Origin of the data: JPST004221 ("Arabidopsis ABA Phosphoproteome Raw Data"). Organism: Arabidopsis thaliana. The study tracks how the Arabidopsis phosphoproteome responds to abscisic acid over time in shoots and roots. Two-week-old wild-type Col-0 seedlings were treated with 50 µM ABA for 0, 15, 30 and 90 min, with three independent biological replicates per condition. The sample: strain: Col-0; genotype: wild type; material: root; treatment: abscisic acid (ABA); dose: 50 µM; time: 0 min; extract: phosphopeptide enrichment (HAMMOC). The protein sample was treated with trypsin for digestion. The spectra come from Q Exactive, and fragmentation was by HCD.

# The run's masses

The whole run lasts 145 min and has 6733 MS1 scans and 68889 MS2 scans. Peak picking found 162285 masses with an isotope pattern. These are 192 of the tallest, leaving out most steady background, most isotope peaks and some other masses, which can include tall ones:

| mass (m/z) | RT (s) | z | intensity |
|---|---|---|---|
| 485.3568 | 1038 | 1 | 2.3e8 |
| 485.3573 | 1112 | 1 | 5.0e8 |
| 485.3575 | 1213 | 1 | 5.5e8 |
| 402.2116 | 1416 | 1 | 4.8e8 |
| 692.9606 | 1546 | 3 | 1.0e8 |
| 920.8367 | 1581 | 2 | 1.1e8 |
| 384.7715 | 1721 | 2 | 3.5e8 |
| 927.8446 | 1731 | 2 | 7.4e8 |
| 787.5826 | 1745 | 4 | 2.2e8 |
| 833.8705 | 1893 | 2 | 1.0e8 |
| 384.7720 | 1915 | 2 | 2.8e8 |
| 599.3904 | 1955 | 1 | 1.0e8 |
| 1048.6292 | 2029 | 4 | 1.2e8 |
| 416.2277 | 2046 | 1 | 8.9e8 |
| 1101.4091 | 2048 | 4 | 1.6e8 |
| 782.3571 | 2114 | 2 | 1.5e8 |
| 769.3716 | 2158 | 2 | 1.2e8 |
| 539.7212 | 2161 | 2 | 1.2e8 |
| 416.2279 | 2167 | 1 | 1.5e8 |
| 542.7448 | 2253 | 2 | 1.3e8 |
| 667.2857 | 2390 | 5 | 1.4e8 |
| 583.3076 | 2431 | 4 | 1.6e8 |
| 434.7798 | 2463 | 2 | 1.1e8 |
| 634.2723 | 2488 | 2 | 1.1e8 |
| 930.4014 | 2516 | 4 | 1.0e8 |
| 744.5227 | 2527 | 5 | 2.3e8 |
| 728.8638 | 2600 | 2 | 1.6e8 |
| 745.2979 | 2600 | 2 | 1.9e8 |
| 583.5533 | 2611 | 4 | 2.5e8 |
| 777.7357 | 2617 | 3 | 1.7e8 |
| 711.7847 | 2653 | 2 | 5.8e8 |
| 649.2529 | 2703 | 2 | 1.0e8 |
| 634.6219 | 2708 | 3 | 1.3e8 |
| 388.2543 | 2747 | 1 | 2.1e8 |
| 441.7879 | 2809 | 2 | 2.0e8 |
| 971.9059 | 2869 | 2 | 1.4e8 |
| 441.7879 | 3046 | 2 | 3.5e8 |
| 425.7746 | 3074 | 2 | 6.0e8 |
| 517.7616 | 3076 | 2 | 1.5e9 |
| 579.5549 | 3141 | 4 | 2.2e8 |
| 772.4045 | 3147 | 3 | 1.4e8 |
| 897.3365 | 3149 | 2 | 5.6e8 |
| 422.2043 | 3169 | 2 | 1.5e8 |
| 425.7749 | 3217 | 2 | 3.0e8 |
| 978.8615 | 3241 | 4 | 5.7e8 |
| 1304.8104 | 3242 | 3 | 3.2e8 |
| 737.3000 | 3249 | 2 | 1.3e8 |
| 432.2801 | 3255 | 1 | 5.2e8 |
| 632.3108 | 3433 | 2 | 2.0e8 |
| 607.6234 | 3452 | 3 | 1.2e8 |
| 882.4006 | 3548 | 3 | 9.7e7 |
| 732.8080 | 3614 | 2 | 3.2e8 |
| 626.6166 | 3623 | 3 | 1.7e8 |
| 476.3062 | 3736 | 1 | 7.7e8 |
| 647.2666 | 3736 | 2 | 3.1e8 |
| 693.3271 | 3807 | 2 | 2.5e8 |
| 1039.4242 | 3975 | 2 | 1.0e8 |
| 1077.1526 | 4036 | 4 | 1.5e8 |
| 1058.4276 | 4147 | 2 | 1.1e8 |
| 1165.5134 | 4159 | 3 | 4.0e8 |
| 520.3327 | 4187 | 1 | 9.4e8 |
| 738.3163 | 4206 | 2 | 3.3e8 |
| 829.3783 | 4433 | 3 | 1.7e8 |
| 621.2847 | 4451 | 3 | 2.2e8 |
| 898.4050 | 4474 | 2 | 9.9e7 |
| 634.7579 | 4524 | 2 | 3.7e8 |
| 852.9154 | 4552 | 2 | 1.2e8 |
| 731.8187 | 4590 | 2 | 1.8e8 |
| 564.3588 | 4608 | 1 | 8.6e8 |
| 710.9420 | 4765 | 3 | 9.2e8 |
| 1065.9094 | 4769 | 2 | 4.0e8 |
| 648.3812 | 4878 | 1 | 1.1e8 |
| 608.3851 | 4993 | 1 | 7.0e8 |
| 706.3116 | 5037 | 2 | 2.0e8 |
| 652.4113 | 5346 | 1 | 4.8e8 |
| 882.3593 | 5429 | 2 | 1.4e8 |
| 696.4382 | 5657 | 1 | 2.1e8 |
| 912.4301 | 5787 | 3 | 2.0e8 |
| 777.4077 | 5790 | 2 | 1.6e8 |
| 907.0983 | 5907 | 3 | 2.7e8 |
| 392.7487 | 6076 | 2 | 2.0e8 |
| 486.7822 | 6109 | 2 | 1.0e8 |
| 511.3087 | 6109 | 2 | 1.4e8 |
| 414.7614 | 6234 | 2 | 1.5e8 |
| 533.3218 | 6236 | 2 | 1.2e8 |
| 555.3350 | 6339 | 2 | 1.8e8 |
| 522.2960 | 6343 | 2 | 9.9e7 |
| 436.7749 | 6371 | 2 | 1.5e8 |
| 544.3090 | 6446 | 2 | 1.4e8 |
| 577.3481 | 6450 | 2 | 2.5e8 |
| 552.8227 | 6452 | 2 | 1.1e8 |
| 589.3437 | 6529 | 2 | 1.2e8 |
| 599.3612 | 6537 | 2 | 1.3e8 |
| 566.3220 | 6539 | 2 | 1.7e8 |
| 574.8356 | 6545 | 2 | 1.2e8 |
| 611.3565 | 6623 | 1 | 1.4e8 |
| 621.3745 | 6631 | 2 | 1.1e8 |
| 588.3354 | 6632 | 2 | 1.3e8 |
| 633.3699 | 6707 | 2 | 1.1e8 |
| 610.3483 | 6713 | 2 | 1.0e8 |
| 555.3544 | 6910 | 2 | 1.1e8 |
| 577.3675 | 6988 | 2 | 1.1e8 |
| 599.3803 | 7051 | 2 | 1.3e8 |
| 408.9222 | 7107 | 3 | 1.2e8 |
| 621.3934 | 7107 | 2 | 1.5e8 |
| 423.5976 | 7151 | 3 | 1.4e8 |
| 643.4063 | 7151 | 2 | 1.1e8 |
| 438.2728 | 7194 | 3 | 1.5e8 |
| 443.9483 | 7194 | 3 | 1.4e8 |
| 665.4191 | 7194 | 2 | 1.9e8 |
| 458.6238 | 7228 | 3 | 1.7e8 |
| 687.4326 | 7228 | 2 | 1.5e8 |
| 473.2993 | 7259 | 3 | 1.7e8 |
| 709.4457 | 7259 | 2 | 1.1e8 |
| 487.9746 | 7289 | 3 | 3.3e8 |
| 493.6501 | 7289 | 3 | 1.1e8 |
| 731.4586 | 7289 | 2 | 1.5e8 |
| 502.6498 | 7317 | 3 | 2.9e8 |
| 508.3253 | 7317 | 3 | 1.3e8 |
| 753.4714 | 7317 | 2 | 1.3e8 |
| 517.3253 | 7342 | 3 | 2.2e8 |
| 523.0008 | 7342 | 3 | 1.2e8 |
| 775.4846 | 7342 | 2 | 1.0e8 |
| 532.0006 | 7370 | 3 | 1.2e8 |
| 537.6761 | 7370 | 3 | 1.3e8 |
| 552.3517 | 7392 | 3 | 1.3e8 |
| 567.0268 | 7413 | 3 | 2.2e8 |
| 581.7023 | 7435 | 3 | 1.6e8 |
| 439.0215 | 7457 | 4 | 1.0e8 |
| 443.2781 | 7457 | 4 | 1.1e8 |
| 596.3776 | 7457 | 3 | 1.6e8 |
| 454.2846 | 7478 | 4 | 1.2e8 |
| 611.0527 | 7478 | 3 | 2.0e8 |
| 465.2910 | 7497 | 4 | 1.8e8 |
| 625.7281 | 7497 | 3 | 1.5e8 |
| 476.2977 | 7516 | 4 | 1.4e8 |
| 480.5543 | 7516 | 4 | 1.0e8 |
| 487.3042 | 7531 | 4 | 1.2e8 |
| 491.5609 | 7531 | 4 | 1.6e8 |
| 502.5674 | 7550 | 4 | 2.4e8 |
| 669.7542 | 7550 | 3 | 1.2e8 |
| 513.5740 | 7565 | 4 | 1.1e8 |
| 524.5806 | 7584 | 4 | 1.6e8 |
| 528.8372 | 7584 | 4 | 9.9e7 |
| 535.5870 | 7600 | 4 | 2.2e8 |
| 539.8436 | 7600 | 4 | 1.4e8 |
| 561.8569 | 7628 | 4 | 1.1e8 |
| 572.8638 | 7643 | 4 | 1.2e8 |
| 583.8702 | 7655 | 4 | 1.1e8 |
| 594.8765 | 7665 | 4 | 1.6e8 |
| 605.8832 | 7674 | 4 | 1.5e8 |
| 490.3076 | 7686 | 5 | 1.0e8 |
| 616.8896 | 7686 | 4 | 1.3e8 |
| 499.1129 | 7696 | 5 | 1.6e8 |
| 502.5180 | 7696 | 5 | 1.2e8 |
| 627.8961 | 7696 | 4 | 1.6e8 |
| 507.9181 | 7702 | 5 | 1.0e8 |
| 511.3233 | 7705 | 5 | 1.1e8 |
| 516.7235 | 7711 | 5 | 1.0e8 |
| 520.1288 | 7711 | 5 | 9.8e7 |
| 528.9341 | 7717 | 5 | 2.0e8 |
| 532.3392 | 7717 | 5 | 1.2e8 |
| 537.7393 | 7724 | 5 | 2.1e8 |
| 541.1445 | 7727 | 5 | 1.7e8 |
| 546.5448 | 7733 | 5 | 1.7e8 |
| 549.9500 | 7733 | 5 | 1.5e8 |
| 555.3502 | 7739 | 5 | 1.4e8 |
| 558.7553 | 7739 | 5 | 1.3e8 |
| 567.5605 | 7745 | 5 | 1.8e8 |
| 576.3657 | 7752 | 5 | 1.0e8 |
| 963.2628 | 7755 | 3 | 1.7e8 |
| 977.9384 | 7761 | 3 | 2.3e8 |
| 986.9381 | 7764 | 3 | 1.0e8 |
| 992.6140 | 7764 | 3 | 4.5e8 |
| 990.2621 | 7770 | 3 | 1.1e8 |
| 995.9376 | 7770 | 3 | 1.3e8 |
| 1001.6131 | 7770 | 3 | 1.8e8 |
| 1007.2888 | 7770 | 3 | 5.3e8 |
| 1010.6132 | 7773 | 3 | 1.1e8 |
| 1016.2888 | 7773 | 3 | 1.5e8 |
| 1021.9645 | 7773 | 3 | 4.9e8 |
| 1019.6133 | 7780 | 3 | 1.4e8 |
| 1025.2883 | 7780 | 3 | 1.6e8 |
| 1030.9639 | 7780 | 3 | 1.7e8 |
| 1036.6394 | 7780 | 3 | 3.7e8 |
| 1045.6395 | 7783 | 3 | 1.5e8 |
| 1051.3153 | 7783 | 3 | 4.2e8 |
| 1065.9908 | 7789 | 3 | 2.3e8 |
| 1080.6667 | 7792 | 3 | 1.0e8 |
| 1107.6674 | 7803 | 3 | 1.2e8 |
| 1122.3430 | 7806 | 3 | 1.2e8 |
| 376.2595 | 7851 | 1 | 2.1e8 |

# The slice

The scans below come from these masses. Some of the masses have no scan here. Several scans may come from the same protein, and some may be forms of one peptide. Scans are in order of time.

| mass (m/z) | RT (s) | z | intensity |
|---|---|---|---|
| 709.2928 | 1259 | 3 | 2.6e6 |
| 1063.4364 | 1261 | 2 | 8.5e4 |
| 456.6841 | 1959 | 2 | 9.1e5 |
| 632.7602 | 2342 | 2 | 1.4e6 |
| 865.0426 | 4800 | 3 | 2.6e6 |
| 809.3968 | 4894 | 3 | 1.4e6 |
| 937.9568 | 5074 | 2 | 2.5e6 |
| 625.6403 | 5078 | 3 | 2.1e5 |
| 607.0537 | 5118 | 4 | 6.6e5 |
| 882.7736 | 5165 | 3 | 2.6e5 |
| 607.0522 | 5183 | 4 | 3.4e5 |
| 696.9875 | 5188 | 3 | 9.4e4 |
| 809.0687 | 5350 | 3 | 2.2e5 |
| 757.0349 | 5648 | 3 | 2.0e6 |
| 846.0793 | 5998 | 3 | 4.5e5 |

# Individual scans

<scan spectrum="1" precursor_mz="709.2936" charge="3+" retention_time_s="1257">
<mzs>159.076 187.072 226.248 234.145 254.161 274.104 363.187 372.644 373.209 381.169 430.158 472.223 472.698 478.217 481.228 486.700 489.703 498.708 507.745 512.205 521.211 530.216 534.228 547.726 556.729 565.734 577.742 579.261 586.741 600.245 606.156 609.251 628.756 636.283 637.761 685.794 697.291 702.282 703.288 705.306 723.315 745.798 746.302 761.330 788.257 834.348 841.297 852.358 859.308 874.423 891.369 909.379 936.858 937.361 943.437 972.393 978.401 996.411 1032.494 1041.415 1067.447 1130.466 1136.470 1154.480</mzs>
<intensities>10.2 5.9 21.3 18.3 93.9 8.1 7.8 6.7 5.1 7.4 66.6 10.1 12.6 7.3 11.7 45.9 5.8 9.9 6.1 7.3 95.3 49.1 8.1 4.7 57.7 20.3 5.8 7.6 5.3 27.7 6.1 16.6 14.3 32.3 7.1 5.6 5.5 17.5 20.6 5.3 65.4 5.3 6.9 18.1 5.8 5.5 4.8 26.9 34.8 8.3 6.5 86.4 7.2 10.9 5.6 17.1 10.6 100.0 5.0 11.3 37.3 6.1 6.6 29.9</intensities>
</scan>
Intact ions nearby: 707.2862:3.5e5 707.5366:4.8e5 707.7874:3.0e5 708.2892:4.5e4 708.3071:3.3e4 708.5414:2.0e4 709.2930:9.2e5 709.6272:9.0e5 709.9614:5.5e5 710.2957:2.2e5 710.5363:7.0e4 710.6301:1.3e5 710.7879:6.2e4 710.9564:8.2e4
Proposed peptide: RPHS[Phospho]DADLSASGESGTDESK (prob. 0.99)
Fragment assignments:
mz,ion
159.076,SA internal
187.072,DA internal
234.145,y2
254.161,b2
274.104,SGE internal
363.187,y3
372.644,b6++
373.209,b3-H2O
381.169,b7-H3PO4++
430.158,b7++
478.217,y4
481.228,b9-H3PO4++
486.700,b8++
489.703,y10-H2O++
498.708,y10++
521.211,b9-H2O++
530.216,b9++
534.228,y11++
556.729,b10-H2O++
565.734,b10++
577.742,y12++
579.261,y5
600.245,b11-H2O++
609.251,b11++
628.756,b12-H2O++
636.283,y6
637.761,b12++
702.282,b13++
703.288,p-H2O+++
705.306,y7-H2O
723.315,y7
745.798,b14++
746.302,b14++ iso1
761.330,b7-H3PO4
834.348,y8-H2O
841.297,b7-H2O
852.358,y8
859.308,b7
874.423,b8-H3PO4
891.369,y9-H2O
909.379,y9
936.858,y18++
937.361,y18++ iso1
972.393,b8
978.401,y10-H2O
996.411,y10
1032.494,b10-H3PO4
1041.415,b9-H2O
1067.447,y11
1130.466,b10
1136.470,y12-H2O
1154.480,y12

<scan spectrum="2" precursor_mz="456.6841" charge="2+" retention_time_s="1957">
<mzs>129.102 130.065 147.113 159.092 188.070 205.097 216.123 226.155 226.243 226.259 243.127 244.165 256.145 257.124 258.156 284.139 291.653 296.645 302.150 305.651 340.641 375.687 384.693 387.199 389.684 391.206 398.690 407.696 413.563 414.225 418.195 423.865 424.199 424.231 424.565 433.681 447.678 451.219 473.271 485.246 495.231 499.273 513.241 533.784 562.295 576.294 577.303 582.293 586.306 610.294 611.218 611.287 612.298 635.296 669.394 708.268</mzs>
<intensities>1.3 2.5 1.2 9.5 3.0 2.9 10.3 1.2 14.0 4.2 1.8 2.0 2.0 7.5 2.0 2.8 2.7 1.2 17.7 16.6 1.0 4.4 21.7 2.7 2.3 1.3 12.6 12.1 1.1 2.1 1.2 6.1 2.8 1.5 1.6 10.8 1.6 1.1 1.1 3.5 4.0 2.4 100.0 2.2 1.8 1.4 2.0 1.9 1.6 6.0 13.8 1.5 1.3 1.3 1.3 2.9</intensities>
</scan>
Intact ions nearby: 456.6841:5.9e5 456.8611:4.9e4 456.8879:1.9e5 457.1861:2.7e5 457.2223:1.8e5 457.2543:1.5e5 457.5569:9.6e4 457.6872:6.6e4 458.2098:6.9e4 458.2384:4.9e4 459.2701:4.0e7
Proposed peptide: RTES[Phospho]GPW (prob. 0.98)
Fragment assignments:
mz,ion
159.092,W immonium
205.097,y1
257.124,b5-H3PO4++
258.156,b2
284.139,y2-H2O
302.150,y2
305.651,b6-H3PO4++
387.199,b3
407.696,p-H3PO4++
447.678,p-H2O++
513.241,b5-H3PO4
610.294,b6-H3PO4
611.218,b5
708.268,b6

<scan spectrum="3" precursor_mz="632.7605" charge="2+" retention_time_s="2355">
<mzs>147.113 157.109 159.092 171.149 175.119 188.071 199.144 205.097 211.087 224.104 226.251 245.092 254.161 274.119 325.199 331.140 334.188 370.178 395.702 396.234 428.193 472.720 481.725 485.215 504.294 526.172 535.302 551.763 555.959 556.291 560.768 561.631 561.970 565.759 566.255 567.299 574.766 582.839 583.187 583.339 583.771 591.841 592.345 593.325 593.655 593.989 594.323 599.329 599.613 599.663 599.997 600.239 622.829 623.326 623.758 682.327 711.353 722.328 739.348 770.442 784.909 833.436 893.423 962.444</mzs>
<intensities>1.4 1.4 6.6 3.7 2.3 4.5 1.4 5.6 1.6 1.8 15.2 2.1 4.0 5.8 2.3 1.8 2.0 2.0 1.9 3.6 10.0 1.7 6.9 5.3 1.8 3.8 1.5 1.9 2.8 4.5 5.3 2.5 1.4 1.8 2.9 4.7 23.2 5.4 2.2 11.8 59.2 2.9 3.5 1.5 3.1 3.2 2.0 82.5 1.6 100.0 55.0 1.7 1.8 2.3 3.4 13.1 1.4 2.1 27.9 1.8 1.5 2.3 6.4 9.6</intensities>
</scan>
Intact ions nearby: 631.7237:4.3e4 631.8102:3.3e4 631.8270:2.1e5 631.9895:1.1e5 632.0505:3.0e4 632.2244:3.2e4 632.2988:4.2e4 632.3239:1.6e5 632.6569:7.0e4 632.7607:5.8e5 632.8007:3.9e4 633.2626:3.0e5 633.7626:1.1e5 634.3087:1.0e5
Proposed peptide: RPAAGNDGPGS[Phospho]W (prob. 0.99)
Fragment assignments:
mz,ion
159.092,W immonium
205.097,y1
254.161,b2
274.119,y2-H3PO4
325.199,b3
331.140,y3-H3PO4
370.178,b8++
396.234,b4
428.193,y4-H3PO4
481.725,b11-H3PO4++
485.215,y5-H3PO4
526.172,y4
567.299,b6
583.187,y5
583.771,p-H3PO4++
600.239,y6-H3PO4
623.758,p-H2O++
682.327,b7
711.353,a8
722.328,b8-NH3
739.348,b8
893.423,b10
962.444,b11-H3PO4

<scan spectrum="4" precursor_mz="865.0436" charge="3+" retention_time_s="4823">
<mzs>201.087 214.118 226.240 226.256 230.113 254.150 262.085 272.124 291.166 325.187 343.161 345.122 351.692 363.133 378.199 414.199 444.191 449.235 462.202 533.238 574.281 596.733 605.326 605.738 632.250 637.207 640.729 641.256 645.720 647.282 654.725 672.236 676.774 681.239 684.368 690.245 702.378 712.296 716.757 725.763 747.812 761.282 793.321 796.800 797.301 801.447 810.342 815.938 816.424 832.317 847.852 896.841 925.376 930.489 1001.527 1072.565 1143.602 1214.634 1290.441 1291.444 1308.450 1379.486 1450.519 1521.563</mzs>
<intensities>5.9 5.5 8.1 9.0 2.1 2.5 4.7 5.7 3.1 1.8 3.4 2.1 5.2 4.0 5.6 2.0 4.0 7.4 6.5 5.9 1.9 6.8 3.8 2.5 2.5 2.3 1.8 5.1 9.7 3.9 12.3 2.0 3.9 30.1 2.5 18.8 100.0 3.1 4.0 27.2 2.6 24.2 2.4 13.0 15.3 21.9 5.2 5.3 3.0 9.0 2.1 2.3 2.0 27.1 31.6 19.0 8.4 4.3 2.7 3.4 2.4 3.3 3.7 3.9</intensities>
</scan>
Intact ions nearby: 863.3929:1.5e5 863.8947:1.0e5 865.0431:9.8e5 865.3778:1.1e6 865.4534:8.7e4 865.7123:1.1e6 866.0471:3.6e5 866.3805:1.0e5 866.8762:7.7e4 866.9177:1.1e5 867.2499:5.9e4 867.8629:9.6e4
Proposed peptide: M[Oxidation]NTVANYDS[Phospho]DTAAAAAEVPGVASSGK (prob. 0.95)
Fragment assignments:
mz,ion
201.087,AE internal
214.118,AAA internal
254.150,VPG internal
262.085,b2
272.124,AAE internal
291.166,y3
325.187,PGVA internal
343.161,AAAE internal
345.122,b3-H2O
351.692,y8++
363.133,b3
378.199,y4
444.191,b4-H2O
449.235,y5
462.202,b4
533.238,b5
605.326,y7
647.282,b6
684.368,y8-H2O
702.378,y8
793.321,b7-NH3
801.447,y9
810.342,b7
925.376,b8
930.489,y10
1001.527,y11
1072.565,y12
1143.602,y13
1214.634,y14
1290.441,b11-H2O
1291.444,b11-H2O iso1
1308.450,b11
1379.486,b12
1450.519,b13
1521.563,b14

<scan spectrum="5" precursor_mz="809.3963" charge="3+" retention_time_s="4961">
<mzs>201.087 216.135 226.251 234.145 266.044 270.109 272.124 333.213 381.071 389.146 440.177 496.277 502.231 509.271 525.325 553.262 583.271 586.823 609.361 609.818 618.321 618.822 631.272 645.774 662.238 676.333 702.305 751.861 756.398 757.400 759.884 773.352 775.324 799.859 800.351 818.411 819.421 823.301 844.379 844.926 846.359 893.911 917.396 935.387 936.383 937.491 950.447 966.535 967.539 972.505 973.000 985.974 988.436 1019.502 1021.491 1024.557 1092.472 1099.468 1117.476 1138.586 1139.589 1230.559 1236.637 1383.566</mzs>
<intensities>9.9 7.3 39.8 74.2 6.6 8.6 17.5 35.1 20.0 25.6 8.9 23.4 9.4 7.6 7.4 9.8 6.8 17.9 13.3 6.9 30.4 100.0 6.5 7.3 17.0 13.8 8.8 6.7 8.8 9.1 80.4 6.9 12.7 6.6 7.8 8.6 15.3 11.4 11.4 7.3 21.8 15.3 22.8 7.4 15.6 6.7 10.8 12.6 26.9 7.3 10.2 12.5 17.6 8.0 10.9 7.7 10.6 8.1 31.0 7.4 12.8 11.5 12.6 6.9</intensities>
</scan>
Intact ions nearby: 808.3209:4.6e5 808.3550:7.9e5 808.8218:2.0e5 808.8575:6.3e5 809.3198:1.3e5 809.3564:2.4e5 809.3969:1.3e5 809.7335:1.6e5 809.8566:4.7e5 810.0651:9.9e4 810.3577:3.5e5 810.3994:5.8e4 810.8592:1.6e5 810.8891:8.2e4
Proposed peptide: AEALAALTSAFN[Deamidated]SSPSS[Phospho]KSPPRR (prob. 0.50)
Fragment assignments:
mz,ion
201.087,b2
272.124,b3
509.271,b6-H2O
525.325,y4
799.859,y14++
844.926,y16-H3PO4++
893.911,y16++
950.447,y17++
972.505,y19-H3PO4++
973.000,y19-H3PO4++ iso1
985.974,y18++
1021.491,y19++

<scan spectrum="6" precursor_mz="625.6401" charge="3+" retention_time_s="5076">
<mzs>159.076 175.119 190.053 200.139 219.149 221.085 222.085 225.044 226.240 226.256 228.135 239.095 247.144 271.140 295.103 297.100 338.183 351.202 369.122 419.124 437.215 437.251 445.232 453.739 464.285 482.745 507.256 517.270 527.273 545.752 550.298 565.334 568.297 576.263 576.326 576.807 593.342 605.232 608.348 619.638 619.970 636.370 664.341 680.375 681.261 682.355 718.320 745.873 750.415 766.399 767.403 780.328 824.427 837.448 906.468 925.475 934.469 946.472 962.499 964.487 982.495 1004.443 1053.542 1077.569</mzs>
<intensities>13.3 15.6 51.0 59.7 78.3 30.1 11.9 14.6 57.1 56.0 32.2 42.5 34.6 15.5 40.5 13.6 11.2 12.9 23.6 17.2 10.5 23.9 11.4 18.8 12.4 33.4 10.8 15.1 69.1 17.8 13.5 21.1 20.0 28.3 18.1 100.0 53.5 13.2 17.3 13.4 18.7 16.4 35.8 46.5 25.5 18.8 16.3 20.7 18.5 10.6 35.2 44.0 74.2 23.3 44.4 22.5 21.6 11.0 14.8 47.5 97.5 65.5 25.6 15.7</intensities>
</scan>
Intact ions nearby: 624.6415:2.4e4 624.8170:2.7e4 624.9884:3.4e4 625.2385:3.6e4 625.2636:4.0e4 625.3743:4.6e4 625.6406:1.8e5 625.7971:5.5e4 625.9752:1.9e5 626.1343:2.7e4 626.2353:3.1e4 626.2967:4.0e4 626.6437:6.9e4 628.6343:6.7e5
Proposed peptide: NLTS[Phospho]ANVIGTGSSGVVYR (prob. 0.75); or NLT[Phospho]SANVIGTGSSGVVYR (prob. 0.20)
Fragment assignments (first sequence):
mz,ion
175.119,y1
200.139,a2
228.135,b2
338.183,y2
437.251,y3
482.745,y10-H2O++
593.342,y5
619.638,p-H2O+++
619.970,p-NH3+++
680.375,y6
681.261,b6
682.355,b7-H3PO4
767.403,y7
780.328,b7
824.427,y8
925.475,y9
964.487,y10-H2O
982.495,y10
1077.569,y11-H2O

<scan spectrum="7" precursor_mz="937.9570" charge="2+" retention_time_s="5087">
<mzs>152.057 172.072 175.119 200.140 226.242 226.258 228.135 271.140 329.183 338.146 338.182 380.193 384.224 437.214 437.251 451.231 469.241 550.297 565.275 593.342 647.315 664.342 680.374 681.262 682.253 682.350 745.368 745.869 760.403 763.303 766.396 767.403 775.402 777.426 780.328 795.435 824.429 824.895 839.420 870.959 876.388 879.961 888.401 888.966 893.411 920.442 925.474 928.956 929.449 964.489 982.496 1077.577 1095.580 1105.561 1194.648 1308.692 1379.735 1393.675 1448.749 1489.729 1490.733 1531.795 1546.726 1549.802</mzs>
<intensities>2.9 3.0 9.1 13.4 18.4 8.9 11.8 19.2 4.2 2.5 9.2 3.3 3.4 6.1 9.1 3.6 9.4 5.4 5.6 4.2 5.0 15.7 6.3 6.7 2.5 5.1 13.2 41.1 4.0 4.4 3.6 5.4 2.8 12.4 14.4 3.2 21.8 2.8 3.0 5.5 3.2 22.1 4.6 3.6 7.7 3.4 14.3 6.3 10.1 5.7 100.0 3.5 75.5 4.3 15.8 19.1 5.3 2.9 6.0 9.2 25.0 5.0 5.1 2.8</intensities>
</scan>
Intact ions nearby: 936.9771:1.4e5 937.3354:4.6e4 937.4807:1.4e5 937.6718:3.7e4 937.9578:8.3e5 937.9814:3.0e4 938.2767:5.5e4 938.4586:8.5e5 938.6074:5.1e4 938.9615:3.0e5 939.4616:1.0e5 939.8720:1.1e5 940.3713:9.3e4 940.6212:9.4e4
Proposed peptide: NLTS[Phospho]ANVIGTGSSGVVYR (prob. 0.99)
Fragment assignments:
mz,ion
175.119,y1
200.140,a2
228.135,b2
329.183,b3
338.182,y2
384.224,NVIG internal
437.251,y3
469.241,b5-H3PO4
593.342,y5
680.374,y6
681.262,b6
682.350,b7-H3PO4
763.303,b7-NH3
767.403,y7
775.402,y16-H3PO4++
780.328,b7
795.435,b8-H3PO4
824.429,y8
876.388,b8-NH3
888.966,p-H3PO4++
893.411,b8
925.474,y9
928.956,p-H2O++
929.449,p-NH3++
964.489,y10-H2O
982.496,y10
1077.577,y11-H2O
1095.580,y11
1194.648,y12
1308.692,y13
1379.735,y14
1448.749,y15-H3PO4
1546.726,y15
1549.802,y16-H3PO4

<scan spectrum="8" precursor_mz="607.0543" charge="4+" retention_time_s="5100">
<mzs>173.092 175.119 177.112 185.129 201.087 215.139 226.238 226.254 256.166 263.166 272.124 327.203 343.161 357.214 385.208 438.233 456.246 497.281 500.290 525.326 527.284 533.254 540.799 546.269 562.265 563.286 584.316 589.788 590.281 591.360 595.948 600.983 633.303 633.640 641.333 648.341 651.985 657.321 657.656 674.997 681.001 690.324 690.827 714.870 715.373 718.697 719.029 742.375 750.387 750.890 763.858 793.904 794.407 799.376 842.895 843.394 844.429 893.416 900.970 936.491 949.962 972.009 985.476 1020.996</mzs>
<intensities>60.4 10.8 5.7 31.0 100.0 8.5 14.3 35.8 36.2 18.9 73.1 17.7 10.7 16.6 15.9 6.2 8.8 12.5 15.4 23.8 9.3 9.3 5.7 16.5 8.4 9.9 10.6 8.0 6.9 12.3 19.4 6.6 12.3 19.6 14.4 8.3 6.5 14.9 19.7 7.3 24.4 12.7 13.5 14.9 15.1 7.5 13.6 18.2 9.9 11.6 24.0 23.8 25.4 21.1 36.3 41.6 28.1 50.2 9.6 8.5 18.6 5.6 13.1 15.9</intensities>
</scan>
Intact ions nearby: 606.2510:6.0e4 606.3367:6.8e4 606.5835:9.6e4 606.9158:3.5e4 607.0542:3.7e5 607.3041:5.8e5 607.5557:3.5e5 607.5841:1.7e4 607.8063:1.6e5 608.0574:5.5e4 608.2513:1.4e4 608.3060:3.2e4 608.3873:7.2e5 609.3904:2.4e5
Proposed peptide: AEALAALTSAFNSSPSSKS[Phospho]PPRR (prob. 0.50); or AEALAALTSAFNSSPS[Phospho]SKSPPRR (prob. 0.25); or AEALAALTSAFNSSPSS[Phospho]KSPPRR (prob. 0.25)
Fragment assignments (first sequence):
mz,ion
173.092,a2
175.119,y1
185.129,AL internal
201.087,b2
215.139,LT internal
256.166,ALA internal
263.166,y4++
272.124,b3
327.203,ALAA internal
357.214,a4
385.208,b4
438.233,b5-H2O
456.246,b5
497.281,y9-H3PO4++
525.326,y4
527.284,b6
533.254,y14+++
540.799,y10-H3PO4++
546.269,y9++
562.265,y15+++
584.316,y11-H3PO4++
589.788,y10++
595.948,y16+++
633.303,y11++
633.640,y17+++
641.333,y12-H3PO4++
657.321,y18+++
657.656,y18+++ iso1
681.001,y19+++
690.324,y12++
690.827,y12++ iso1
714.870,y13-H3PO4++
715.373,y13-H3PO4++ iso1
718.697,y20+++
719.029,y20+++ iso1
742.375,y21+++
750.387,y14-H3PO4++
750.890,y14-H3PO4++ iso1
763.858,y13++
793.904,y15-H3PO4++
794.407,y15-H3PO4++ iso1
799.376,y14++
842.895,y15++
843.394,y15++ iso1
844.429,y16-H3PO4++
893.416,y16++
900.970,y17-H3PO4++
936.491,y18-H3PO4++
949.962,y17++
972.009,y19-H3PO4++
985.476,y18++
1020.996,y19++

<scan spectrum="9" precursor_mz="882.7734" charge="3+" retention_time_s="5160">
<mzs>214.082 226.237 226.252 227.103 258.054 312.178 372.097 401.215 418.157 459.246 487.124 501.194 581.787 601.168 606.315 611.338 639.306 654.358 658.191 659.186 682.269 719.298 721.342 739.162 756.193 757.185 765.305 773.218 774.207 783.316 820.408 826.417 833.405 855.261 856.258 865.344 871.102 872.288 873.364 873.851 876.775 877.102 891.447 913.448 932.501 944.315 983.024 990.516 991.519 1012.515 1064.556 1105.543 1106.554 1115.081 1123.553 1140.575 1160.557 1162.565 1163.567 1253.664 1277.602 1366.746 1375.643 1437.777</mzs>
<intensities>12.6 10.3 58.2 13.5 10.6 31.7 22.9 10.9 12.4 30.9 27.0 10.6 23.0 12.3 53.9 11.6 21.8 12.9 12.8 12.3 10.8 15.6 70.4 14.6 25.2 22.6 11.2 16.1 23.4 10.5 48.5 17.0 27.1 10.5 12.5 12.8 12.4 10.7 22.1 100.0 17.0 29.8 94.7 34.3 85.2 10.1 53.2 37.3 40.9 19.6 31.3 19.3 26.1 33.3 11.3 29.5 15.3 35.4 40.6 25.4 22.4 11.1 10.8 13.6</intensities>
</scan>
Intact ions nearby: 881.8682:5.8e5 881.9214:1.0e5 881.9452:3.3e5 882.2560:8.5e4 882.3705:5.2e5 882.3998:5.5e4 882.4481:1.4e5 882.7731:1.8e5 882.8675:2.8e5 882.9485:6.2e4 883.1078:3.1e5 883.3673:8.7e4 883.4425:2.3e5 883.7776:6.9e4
Proposed peptide: GSSGETYTPESIALIQVSGTGVHNNK (prob. 0.90)
Fragment assignments:
mz,ion
214.082,b3-H2O
418.157,b5
501.194,b6-H2O
611.338,PESIAL internal
682.269,b7
765.305,b8-H2O
783.316,b8
826.417,y8
876.775,p-H2O+++
877.102,p-NH3+++
913.448,y9
932.501,y18++
983.024,y19++
1012.515,y10
1064.556,y20++
1115.081,y21++
1123.553,y11-NH3
1140.575,y11
1253.664,y12
1366.746,y13
1375.643,b14-H2O
1437.777,y14

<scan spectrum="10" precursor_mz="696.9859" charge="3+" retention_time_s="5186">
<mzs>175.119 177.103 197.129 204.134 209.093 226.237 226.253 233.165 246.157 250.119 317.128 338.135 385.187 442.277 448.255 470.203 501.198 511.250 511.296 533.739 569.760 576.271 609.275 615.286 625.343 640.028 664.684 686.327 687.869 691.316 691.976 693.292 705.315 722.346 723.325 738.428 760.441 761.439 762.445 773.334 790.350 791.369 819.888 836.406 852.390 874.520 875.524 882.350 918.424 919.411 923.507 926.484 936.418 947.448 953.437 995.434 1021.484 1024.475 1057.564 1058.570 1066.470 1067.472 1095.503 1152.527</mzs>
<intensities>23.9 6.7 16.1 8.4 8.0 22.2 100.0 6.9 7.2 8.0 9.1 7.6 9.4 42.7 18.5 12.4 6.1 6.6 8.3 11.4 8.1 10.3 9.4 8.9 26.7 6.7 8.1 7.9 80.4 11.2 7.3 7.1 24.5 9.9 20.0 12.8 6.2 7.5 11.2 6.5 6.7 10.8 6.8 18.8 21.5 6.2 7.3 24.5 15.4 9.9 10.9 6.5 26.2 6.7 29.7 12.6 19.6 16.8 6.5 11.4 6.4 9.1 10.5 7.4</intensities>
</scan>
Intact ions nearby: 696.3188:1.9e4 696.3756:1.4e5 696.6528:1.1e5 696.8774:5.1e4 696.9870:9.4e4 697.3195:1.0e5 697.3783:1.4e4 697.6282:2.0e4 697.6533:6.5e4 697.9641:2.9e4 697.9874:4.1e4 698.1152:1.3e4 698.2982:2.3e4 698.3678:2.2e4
Proposed peptide: QPGFGYGTQMGQLNS[Phospho]PGIR via the M+1 peak (prob. 0.90)
Fragment assignments:
mz,ion
175.119,y1
209.093,b2-NH3
317.128,QMG internal
442.277,y4
470.203,b5-NH3
511.250,y9++
511.296,y5-H3PO4
609.275,y5
625.343,y6-H3PO4
691.316,y12++
705.315,y6-H2O
723.325,y6
738.428,y7-H3PO4
790.350,b8-H2O
836.406,y7
918.424,b9-H2O
919.411,b9-NH3
923.507,y9-H3PO4
936.418,b9
947.448,y8-NH3
1021.484,y9
1067.472,b10
1152.527,y10

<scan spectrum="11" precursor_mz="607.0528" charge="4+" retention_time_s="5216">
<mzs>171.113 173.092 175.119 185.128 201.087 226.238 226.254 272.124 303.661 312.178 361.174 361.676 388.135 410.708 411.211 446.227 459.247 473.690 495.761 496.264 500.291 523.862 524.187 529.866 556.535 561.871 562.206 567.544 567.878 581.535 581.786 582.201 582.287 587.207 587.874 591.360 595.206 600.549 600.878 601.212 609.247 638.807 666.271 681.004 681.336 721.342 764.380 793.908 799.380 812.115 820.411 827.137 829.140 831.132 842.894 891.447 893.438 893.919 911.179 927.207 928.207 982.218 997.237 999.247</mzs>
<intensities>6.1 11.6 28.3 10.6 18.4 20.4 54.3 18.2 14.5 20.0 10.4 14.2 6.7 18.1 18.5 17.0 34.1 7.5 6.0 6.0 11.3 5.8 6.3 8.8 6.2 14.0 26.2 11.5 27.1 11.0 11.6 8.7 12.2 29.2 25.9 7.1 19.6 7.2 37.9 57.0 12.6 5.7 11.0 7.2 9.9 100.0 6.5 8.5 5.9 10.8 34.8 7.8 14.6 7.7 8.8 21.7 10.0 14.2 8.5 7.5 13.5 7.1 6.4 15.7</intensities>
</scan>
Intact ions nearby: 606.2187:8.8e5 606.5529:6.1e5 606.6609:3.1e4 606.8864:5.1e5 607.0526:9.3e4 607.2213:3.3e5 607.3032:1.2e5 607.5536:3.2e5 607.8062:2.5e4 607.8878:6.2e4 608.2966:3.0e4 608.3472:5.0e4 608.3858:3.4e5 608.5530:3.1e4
Proposed peptide: AEALAALTSAFNSS[Phospho]PSSKSPPRR (prob. 0.35); or AEALAALTSAFNSSPSSKS[Phospho]PPRR (prob. 0.25); or AEALAALTSAFNS[Phospho]SPSSKSPPRR (prob. 0.15)
Fragment assignments (first sequence):
mz,ion
173.092,a2
175.119,y1
201.087,b2
272.124,b3
681.004,y19+++
681.336,y19+++ iso1
793.908,y15-H3PO4++
799.380,y14++
842.894,y15++

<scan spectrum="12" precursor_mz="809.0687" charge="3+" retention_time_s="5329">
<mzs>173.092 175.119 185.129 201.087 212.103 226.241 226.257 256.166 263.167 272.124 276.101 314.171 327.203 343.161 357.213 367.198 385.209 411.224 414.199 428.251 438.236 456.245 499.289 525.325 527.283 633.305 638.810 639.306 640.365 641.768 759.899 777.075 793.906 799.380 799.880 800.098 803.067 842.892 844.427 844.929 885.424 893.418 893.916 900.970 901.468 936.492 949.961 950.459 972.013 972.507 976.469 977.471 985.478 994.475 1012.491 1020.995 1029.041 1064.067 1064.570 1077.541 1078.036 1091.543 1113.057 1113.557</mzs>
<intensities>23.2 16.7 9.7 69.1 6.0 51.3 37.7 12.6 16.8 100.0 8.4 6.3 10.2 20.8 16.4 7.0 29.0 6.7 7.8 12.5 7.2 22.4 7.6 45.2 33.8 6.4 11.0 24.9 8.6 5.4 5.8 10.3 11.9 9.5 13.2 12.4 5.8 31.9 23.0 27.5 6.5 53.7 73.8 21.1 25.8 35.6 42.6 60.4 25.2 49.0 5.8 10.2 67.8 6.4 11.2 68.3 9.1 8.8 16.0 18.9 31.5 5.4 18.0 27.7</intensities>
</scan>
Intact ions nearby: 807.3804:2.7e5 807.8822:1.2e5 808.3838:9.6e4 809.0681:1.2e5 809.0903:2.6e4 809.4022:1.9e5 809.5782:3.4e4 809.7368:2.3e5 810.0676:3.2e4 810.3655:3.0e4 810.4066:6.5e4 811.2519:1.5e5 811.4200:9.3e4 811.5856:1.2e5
Proposed peptide: AEALAALTSAFNSSPSSKS[Phospho]PPRR (prob. 0.40); or AEALAALTSAFNSS[Phospho]PSSKSPPRR (prob. 0.25); or AEALAALTSAFNSSPSS[Phospho]KSPPRR (prob. 0.15); or AEALAALTSAFNSSPS[Phospho]SKSPPRR (prob. 0.10)
Fragment assignments (first sequence):
mz,ion
173.092,a2
175.119,y1
185.129,AL internal
201.087,b2
256.166,ALA internal
263.167,y4++
272.124,b3
314.171,EAL internal
327.203,ALAA internal
357.213,a4
367.198,b4-H2O
385.209,b4
428.251,a5
438.236,b5-H2O
456.245,b5
499.289,a6
525.325,y4
527.283,b6
633.305,y11++
640.365,b7
793.906,y15-H3PO4++
799.380,y14++
799.880,y14++ iso1
803.067,p-H2O+++
842.892,y15++
844.427,y16-H3PO4++
844.929,y16-H3PO4++ iso1
893.418,y16++
893.916,y16++ iso1
900.970,y17-H3PO4++
901.468,y17-H3PO4++ iso1
936.492,y18-H3PO4++
949.961,y17++
950.459,y17++ iso1
972.013,y19-H3PO4++
972.507,y19-H3PO4++ iso1
976.469,y8-H2O
985.478,y18++
994.475,y8
1012.491,y19-NH3++
1020.995,y19++
1064.067,y21-H3PO4++
1064.570,y21-H3PO4++ iso1
1077.541,y20++
1078.036,y20++ iso1
1091.543,y9
1113.057,y21++
1113.557,y21++ iso1

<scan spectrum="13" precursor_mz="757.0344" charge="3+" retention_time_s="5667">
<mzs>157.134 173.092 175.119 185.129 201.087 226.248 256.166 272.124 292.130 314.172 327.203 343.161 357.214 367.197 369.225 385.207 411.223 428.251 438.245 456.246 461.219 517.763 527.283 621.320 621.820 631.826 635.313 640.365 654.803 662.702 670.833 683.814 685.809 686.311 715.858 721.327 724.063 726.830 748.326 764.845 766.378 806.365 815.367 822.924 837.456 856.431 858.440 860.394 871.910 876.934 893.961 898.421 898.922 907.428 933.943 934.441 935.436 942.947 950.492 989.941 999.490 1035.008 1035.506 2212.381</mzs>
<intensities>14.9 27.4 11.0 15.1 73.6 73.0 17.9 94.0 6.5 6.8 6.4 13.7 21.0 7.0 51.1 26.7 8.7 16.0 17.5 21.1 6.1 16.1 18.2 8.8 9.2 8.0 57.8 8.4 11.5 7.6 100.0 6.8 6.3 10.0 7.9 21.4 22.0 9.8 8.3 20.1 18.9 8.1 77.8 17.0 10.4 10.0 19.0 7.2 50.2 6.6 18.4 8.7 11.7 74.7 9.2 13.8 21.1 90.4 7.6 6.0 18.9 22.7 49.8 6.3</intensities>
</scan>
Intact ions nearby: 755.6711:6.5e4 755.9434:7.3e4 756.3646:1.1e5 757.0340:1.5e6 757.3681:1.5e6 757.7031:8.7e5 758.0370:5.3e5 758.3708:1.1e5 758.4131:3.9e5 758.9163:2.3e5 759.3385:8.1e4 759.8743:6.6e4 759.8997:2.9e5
Proposed peptide: AEALAALTSAFNSSPSSKS[Phospho]PPR (prob. 0.95)
Fragment assignments:
mz,ion
157.134,AL-CO internal
173.092,a2
175.119,y1
185.129,AL internal
201.087,b2
256.166,ALA internal
272.124,b3
314.172,EAL internal
327.203,ALAA internal
357.214,a4
367.197,b4-H2O
369.225,y3
385.207,b4
428.251,a5
438.245,y4-H3PO4
456.246,b5
527.283,b6
640.365,b7
685.809,y12++
686.311,y12++ iso1
715.858,y14-H3PO4++
721.327,y13++
764.845,y14++
766.378,y15-H3PO4++
806.365,y15-H2O++
815.367,y15++
822.924,y16-H3PO4++
837.456,y8-H3PO4
858.440,b18-H2O++
871.910,y16++
893.961,y18-H3PO4++
898.421,y17-H2O++
898.922,y17-NH3++
907.428,y17++
933.943,y18-H2O++
934.441,y18-NH3++
935.436,y8
942.947,y18++
999.490,y19++
1035.008,y20++
1035.506,y20++ iso1

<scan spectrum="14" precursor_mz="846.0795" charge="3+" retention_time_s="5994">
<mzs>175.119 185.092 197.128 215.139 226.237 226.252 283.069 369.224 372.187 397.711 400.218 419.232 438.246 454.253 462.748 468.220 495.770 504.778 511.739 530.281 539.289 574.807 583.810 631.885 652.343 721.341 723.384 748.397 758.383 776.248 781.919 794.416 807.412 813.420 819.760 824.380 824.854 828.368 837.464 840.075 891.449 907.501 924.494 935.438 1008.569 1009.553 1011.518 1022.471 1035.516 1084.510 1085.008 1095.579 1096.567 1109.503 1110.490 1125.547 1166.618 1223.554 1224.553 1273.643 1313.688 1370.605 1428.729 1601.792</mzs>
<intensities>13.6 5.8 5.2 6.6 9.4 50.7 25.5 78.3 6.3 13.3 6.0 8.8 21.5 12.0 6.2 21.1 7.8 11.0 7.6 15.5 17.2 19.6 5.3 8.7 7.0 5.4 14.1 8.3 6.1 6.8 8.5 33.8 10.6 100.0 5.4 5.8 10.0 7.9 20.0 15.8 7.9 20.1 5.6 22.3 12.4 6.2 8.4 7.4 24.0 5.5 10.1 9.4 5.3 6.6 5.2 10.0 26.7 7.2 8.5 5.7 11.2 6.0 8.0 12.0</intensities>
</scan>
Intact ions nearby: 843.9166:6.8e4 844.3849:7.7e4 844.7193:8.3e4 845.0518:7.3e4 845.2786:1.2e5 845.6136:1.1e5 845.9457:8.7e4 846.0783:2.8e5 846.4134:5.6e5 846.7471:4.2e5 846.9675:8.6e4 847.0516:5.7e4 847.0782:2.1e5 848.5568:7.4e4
Against scan 13, this peptide measures about 267.14 Da heavier. Recurring here: scan 13's y1, y3 and y8. Moved by the same mass: scan 13's b2 to 468.220 (b4 here), b4 to 652.343 (b6 here), b5 to 723.384 (b7 here), b6 to 794.416 (b8 here), b7 to 907.501 (b9 here).
Proposed peptide: [Gln->pyro-Glu]-QRAEALAALTSAFNSSPSSKS[Phospho]PPR (prob. 0.95)
Fragment assignments:
mz,ion
175.119,y1
185.092,SP internal
197.128,LT-H2O internal
215.139,LT internal
369.224,y3
397.711,b8++
400.218,PSSK internal
419.232,y8-H3PO4++
438.246,y4-H3PO4
454.253,b9++
462.748,y9-H3PO4++
468.220,b4
495.770,b10-H2O++
504.778,b10++
511.739,y9++
539.289,b11-H2O++
574.807,b12-H2O++
583.810,b12++
652.343,b6
723.384,b7
794.416,b8
813.420,p-H3PO4+++
837.464,y8-H3PO4
840.075,p-H2O+++
907.501,b9
924.494,y9-H3PO4
935.438,y8
1011.518,y10-H3PO4
1022.471,y9
1035.516,b21-H3PO4++
1084.510,b21++
1085.008,b21++ iso1
1095.579,b11
1109.503,y10
1166.618,b12
1223.554,y11
1224.553,y11 iso1
1313.688,b13
1370.605,y12
1601.792,b16

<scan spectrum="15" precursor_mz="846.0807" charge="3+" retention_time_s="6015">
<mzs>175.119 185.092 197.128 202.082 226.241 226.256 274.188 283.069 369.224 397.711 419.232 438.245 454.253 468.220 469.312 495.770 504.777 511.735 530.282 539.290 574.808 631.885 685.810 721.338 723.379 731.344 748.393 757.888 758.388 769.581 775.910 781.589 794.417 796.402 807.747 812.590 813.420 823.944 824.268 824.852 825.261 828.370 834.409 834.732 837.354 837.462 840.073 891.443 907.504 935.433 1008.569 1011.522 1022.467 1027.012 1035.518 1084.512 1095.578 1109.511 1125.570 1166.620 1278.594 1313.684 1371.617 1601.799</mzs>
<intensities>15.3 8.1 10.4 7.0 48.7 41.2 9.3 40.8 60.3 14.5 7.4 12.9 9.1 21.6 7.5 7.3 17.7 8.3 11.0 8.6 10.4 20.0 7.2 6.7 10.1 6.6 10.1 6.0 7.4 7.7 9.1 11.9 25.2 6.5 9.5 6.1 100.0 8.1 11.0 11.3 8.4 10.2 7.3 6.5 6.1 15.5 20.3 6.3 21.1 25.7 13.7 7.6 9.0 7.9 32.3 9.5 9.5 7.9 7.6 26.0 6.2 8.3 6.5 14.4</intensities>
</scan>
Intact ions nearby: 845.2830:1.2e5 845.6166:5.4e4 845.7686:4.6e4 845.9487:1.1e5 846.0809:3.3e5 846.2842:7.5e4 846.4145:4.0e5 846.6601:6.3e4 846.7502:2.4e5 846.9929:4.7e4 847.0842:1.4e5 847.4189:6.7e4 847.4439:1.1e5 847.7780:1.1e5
Same precursor as scan 14 and at about the same time. Recurring here: scan 14's b16, b21++, y1, y3, y8, y9, y9++ and y10.
Proposed peptide: [Gln->pyro-Glu]-QRAEALAALTSAFNSSPSSKS[Phospho]PPR (prob. 0.95)
Fragment assignments:
mz,ion
175.119,y1
185.092,SP internal
202.082,NS internal
369.224,y3
397.711,b8++
419.232,y8-H3PO4++
438.245,y4-H3PO4
454.253,b9++
468.220,b4
495.770,b10-H2O++
504.777,b10++
511.735,y9++
539.290,b11-H2O++
574.808,b12-H2O++
685.810,y12++
723.379,b7
757.888,b15++
758.388,b15++ iso1
794.417,b8
813.420,p-H3PO4+++
837.462,y8-H3PO4
840.073,p-H2O+++
907.504,b9
935.433,y8
1011.522,y10-H3PO4
1022.467,y9
1035.518,b21-H3PO4++
1084.512,b21++
1095.578,b11
1109.511,y10
1125.570,y11-H3PO4
1166.620,b12
1313.684,b13
1601.799,b16

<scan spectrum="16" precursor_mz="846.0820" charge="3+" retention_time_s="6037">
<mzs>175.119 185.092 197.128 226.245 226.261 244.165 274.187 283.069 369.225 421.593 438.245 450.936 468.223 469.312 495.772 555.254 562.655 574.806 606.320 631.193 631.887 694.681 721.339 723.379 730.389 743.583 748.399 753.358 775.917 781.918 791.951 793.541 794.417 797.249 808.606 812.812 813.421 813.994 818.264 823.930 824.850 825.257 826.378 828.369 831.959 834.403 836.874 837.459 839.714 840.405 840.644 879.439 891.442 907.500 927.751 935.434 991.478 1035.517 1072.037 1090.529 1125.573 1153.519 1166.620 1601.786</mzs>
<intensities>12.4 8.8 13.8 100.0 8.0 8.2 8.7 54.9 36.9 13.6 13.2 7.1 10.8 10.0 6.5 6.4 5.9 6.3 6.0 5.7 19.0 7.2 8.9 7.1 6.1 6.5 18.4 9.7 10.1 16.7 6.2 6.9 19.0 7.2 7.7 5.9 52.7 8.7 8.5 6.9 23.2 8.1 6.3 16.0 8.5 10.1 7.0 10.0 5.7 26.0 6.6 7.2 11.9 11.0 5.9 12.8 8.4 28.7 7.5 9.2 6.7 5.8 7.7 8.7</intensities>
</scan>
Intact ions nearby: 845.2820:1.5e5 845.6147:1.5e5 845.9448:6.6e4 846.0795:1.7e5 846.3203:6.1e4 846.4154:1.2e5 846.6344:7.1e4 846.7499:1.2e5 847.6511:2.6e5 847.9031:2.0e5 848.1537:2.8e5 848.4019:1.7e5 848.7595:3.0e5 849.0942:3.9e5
The same precursor as scan 15 and at about the same time. Recurring here: that scan's b7, b8, b9, b12, b16, y1, y3 and y8.
Proposed peptide: [Gln->pyro-Glu]-QRAEALAALTSAFNSSPSSKS[Phospho]PPR (prob. 0.95)
Fragment assignments:
mz,ion
175.119,y1
369.225,y3
438.245,y4-H3PO4
468.223,b4
495.772,b10-H2O++
555.254,y10++
574.806,b12-H2O++
723.379,b7
794.417,b8
813.421,p-H3PO4+++
837.459,y8-H3PO4
840.405,p-NH3+++
907.500,b9
935.434,y8
1035.517,b21-H3PO4++
1090.529,y21-H2O++
1125.573,y11-H3PO4
1166.620,b12
1601.786,b16

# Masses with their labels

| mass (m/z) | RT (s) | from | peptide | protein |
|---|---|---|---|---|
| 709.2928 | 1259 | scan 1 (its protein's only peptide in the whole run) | RPHS[Phospho]DADLSASGESGTDESK | hypothetical protein (A0A7G2EN65) (rests on one peptide) |
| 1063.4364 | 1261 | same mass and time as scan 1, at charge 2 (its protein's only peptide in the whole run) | RPHS[Phospho]DADLSASGESGTDESK | hypothetical protein (A0A7G2EN65) (rests on one peptide) |
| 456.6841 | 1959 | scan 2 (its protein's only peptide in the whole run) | RTES[Phospho]GPW | ABF2 (rests on one peptide) |
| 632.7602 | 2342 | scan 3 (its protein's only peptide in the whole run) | RPAAGNDGPGS[Phospho]W | At5g14170 (rests on one peptide) |
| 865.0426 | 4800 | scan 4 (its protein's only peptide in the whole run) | M[Oxidation]NTVANYDS[Phospho]DTAAAAAEVPGVASSGK | MSJ1.26 (rests on one peptide) |
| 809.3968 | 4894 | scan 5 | AEALAALTSAFN[Deamidated]SSPSS[Phospho]KSPPRR (only a guess) | VLN3, if the peptide is right |
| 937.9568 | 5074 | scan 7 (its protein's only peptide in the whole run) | NLTS[Phospho]ANVIGTGSSGVVYR | RGI3 (or a close relative) (rests on one peptide) |
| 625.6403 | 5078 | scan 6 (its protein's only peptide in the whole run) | NLTS[Phospho]ANVIGTGSSGVVYR (site uncertain) | RGI3 (or a close relative) (rests on one peptide) |
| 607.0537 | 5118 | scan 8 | AEALAALTSAFNSSPSSKS[Phospho]PPRR (site uncertain) | VLN3 |
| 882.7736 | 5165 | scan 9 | GSSGETYTPESIALIQVSGTGVHNNK | VLN3 |
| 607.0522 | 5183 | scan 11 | AEALAALTSAFNSS[Phospho]PSSKSPPRR (only a guess) | VLN3, if the peptide is right |
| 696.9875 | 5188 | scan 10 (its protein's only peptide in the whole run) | QPGFGYGTQMGQLNS[Phospho]PGIR via the M+1 peak | ABF2 (rests on one peptide) |
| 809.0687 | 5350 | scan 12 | AEALAALTSAFNSSPSSKS[Phospho]PPRR (site uncertain) | VLN3 |
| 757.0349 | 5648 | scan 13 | AEALAALTSAFNSSPSSKS[Phospho]PPR | VLN3 |
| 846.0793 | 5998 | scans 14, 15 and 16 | [Gln->pyro-Glu]-QRAEALAALTSAFNSSPSSKS[Phospho]PPR | VLN3 |

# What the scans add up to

- Scans 2 and 10: 2 peptides of ABSCISIC ACID-INSENSITIVE 5-like protein 5 (ABF2, Q9M7Q4). These scans cover residues 239-257 and 410-416 of its 416 residues.
- Scans 8, 9, 12, 13, 14, 15 and 16: 4 peptides of Villin-3 (VLN3, O81645). These scans cover residues 509-534 and 794-818 of its 965 residues. Scans 5 and 11 may belong here too.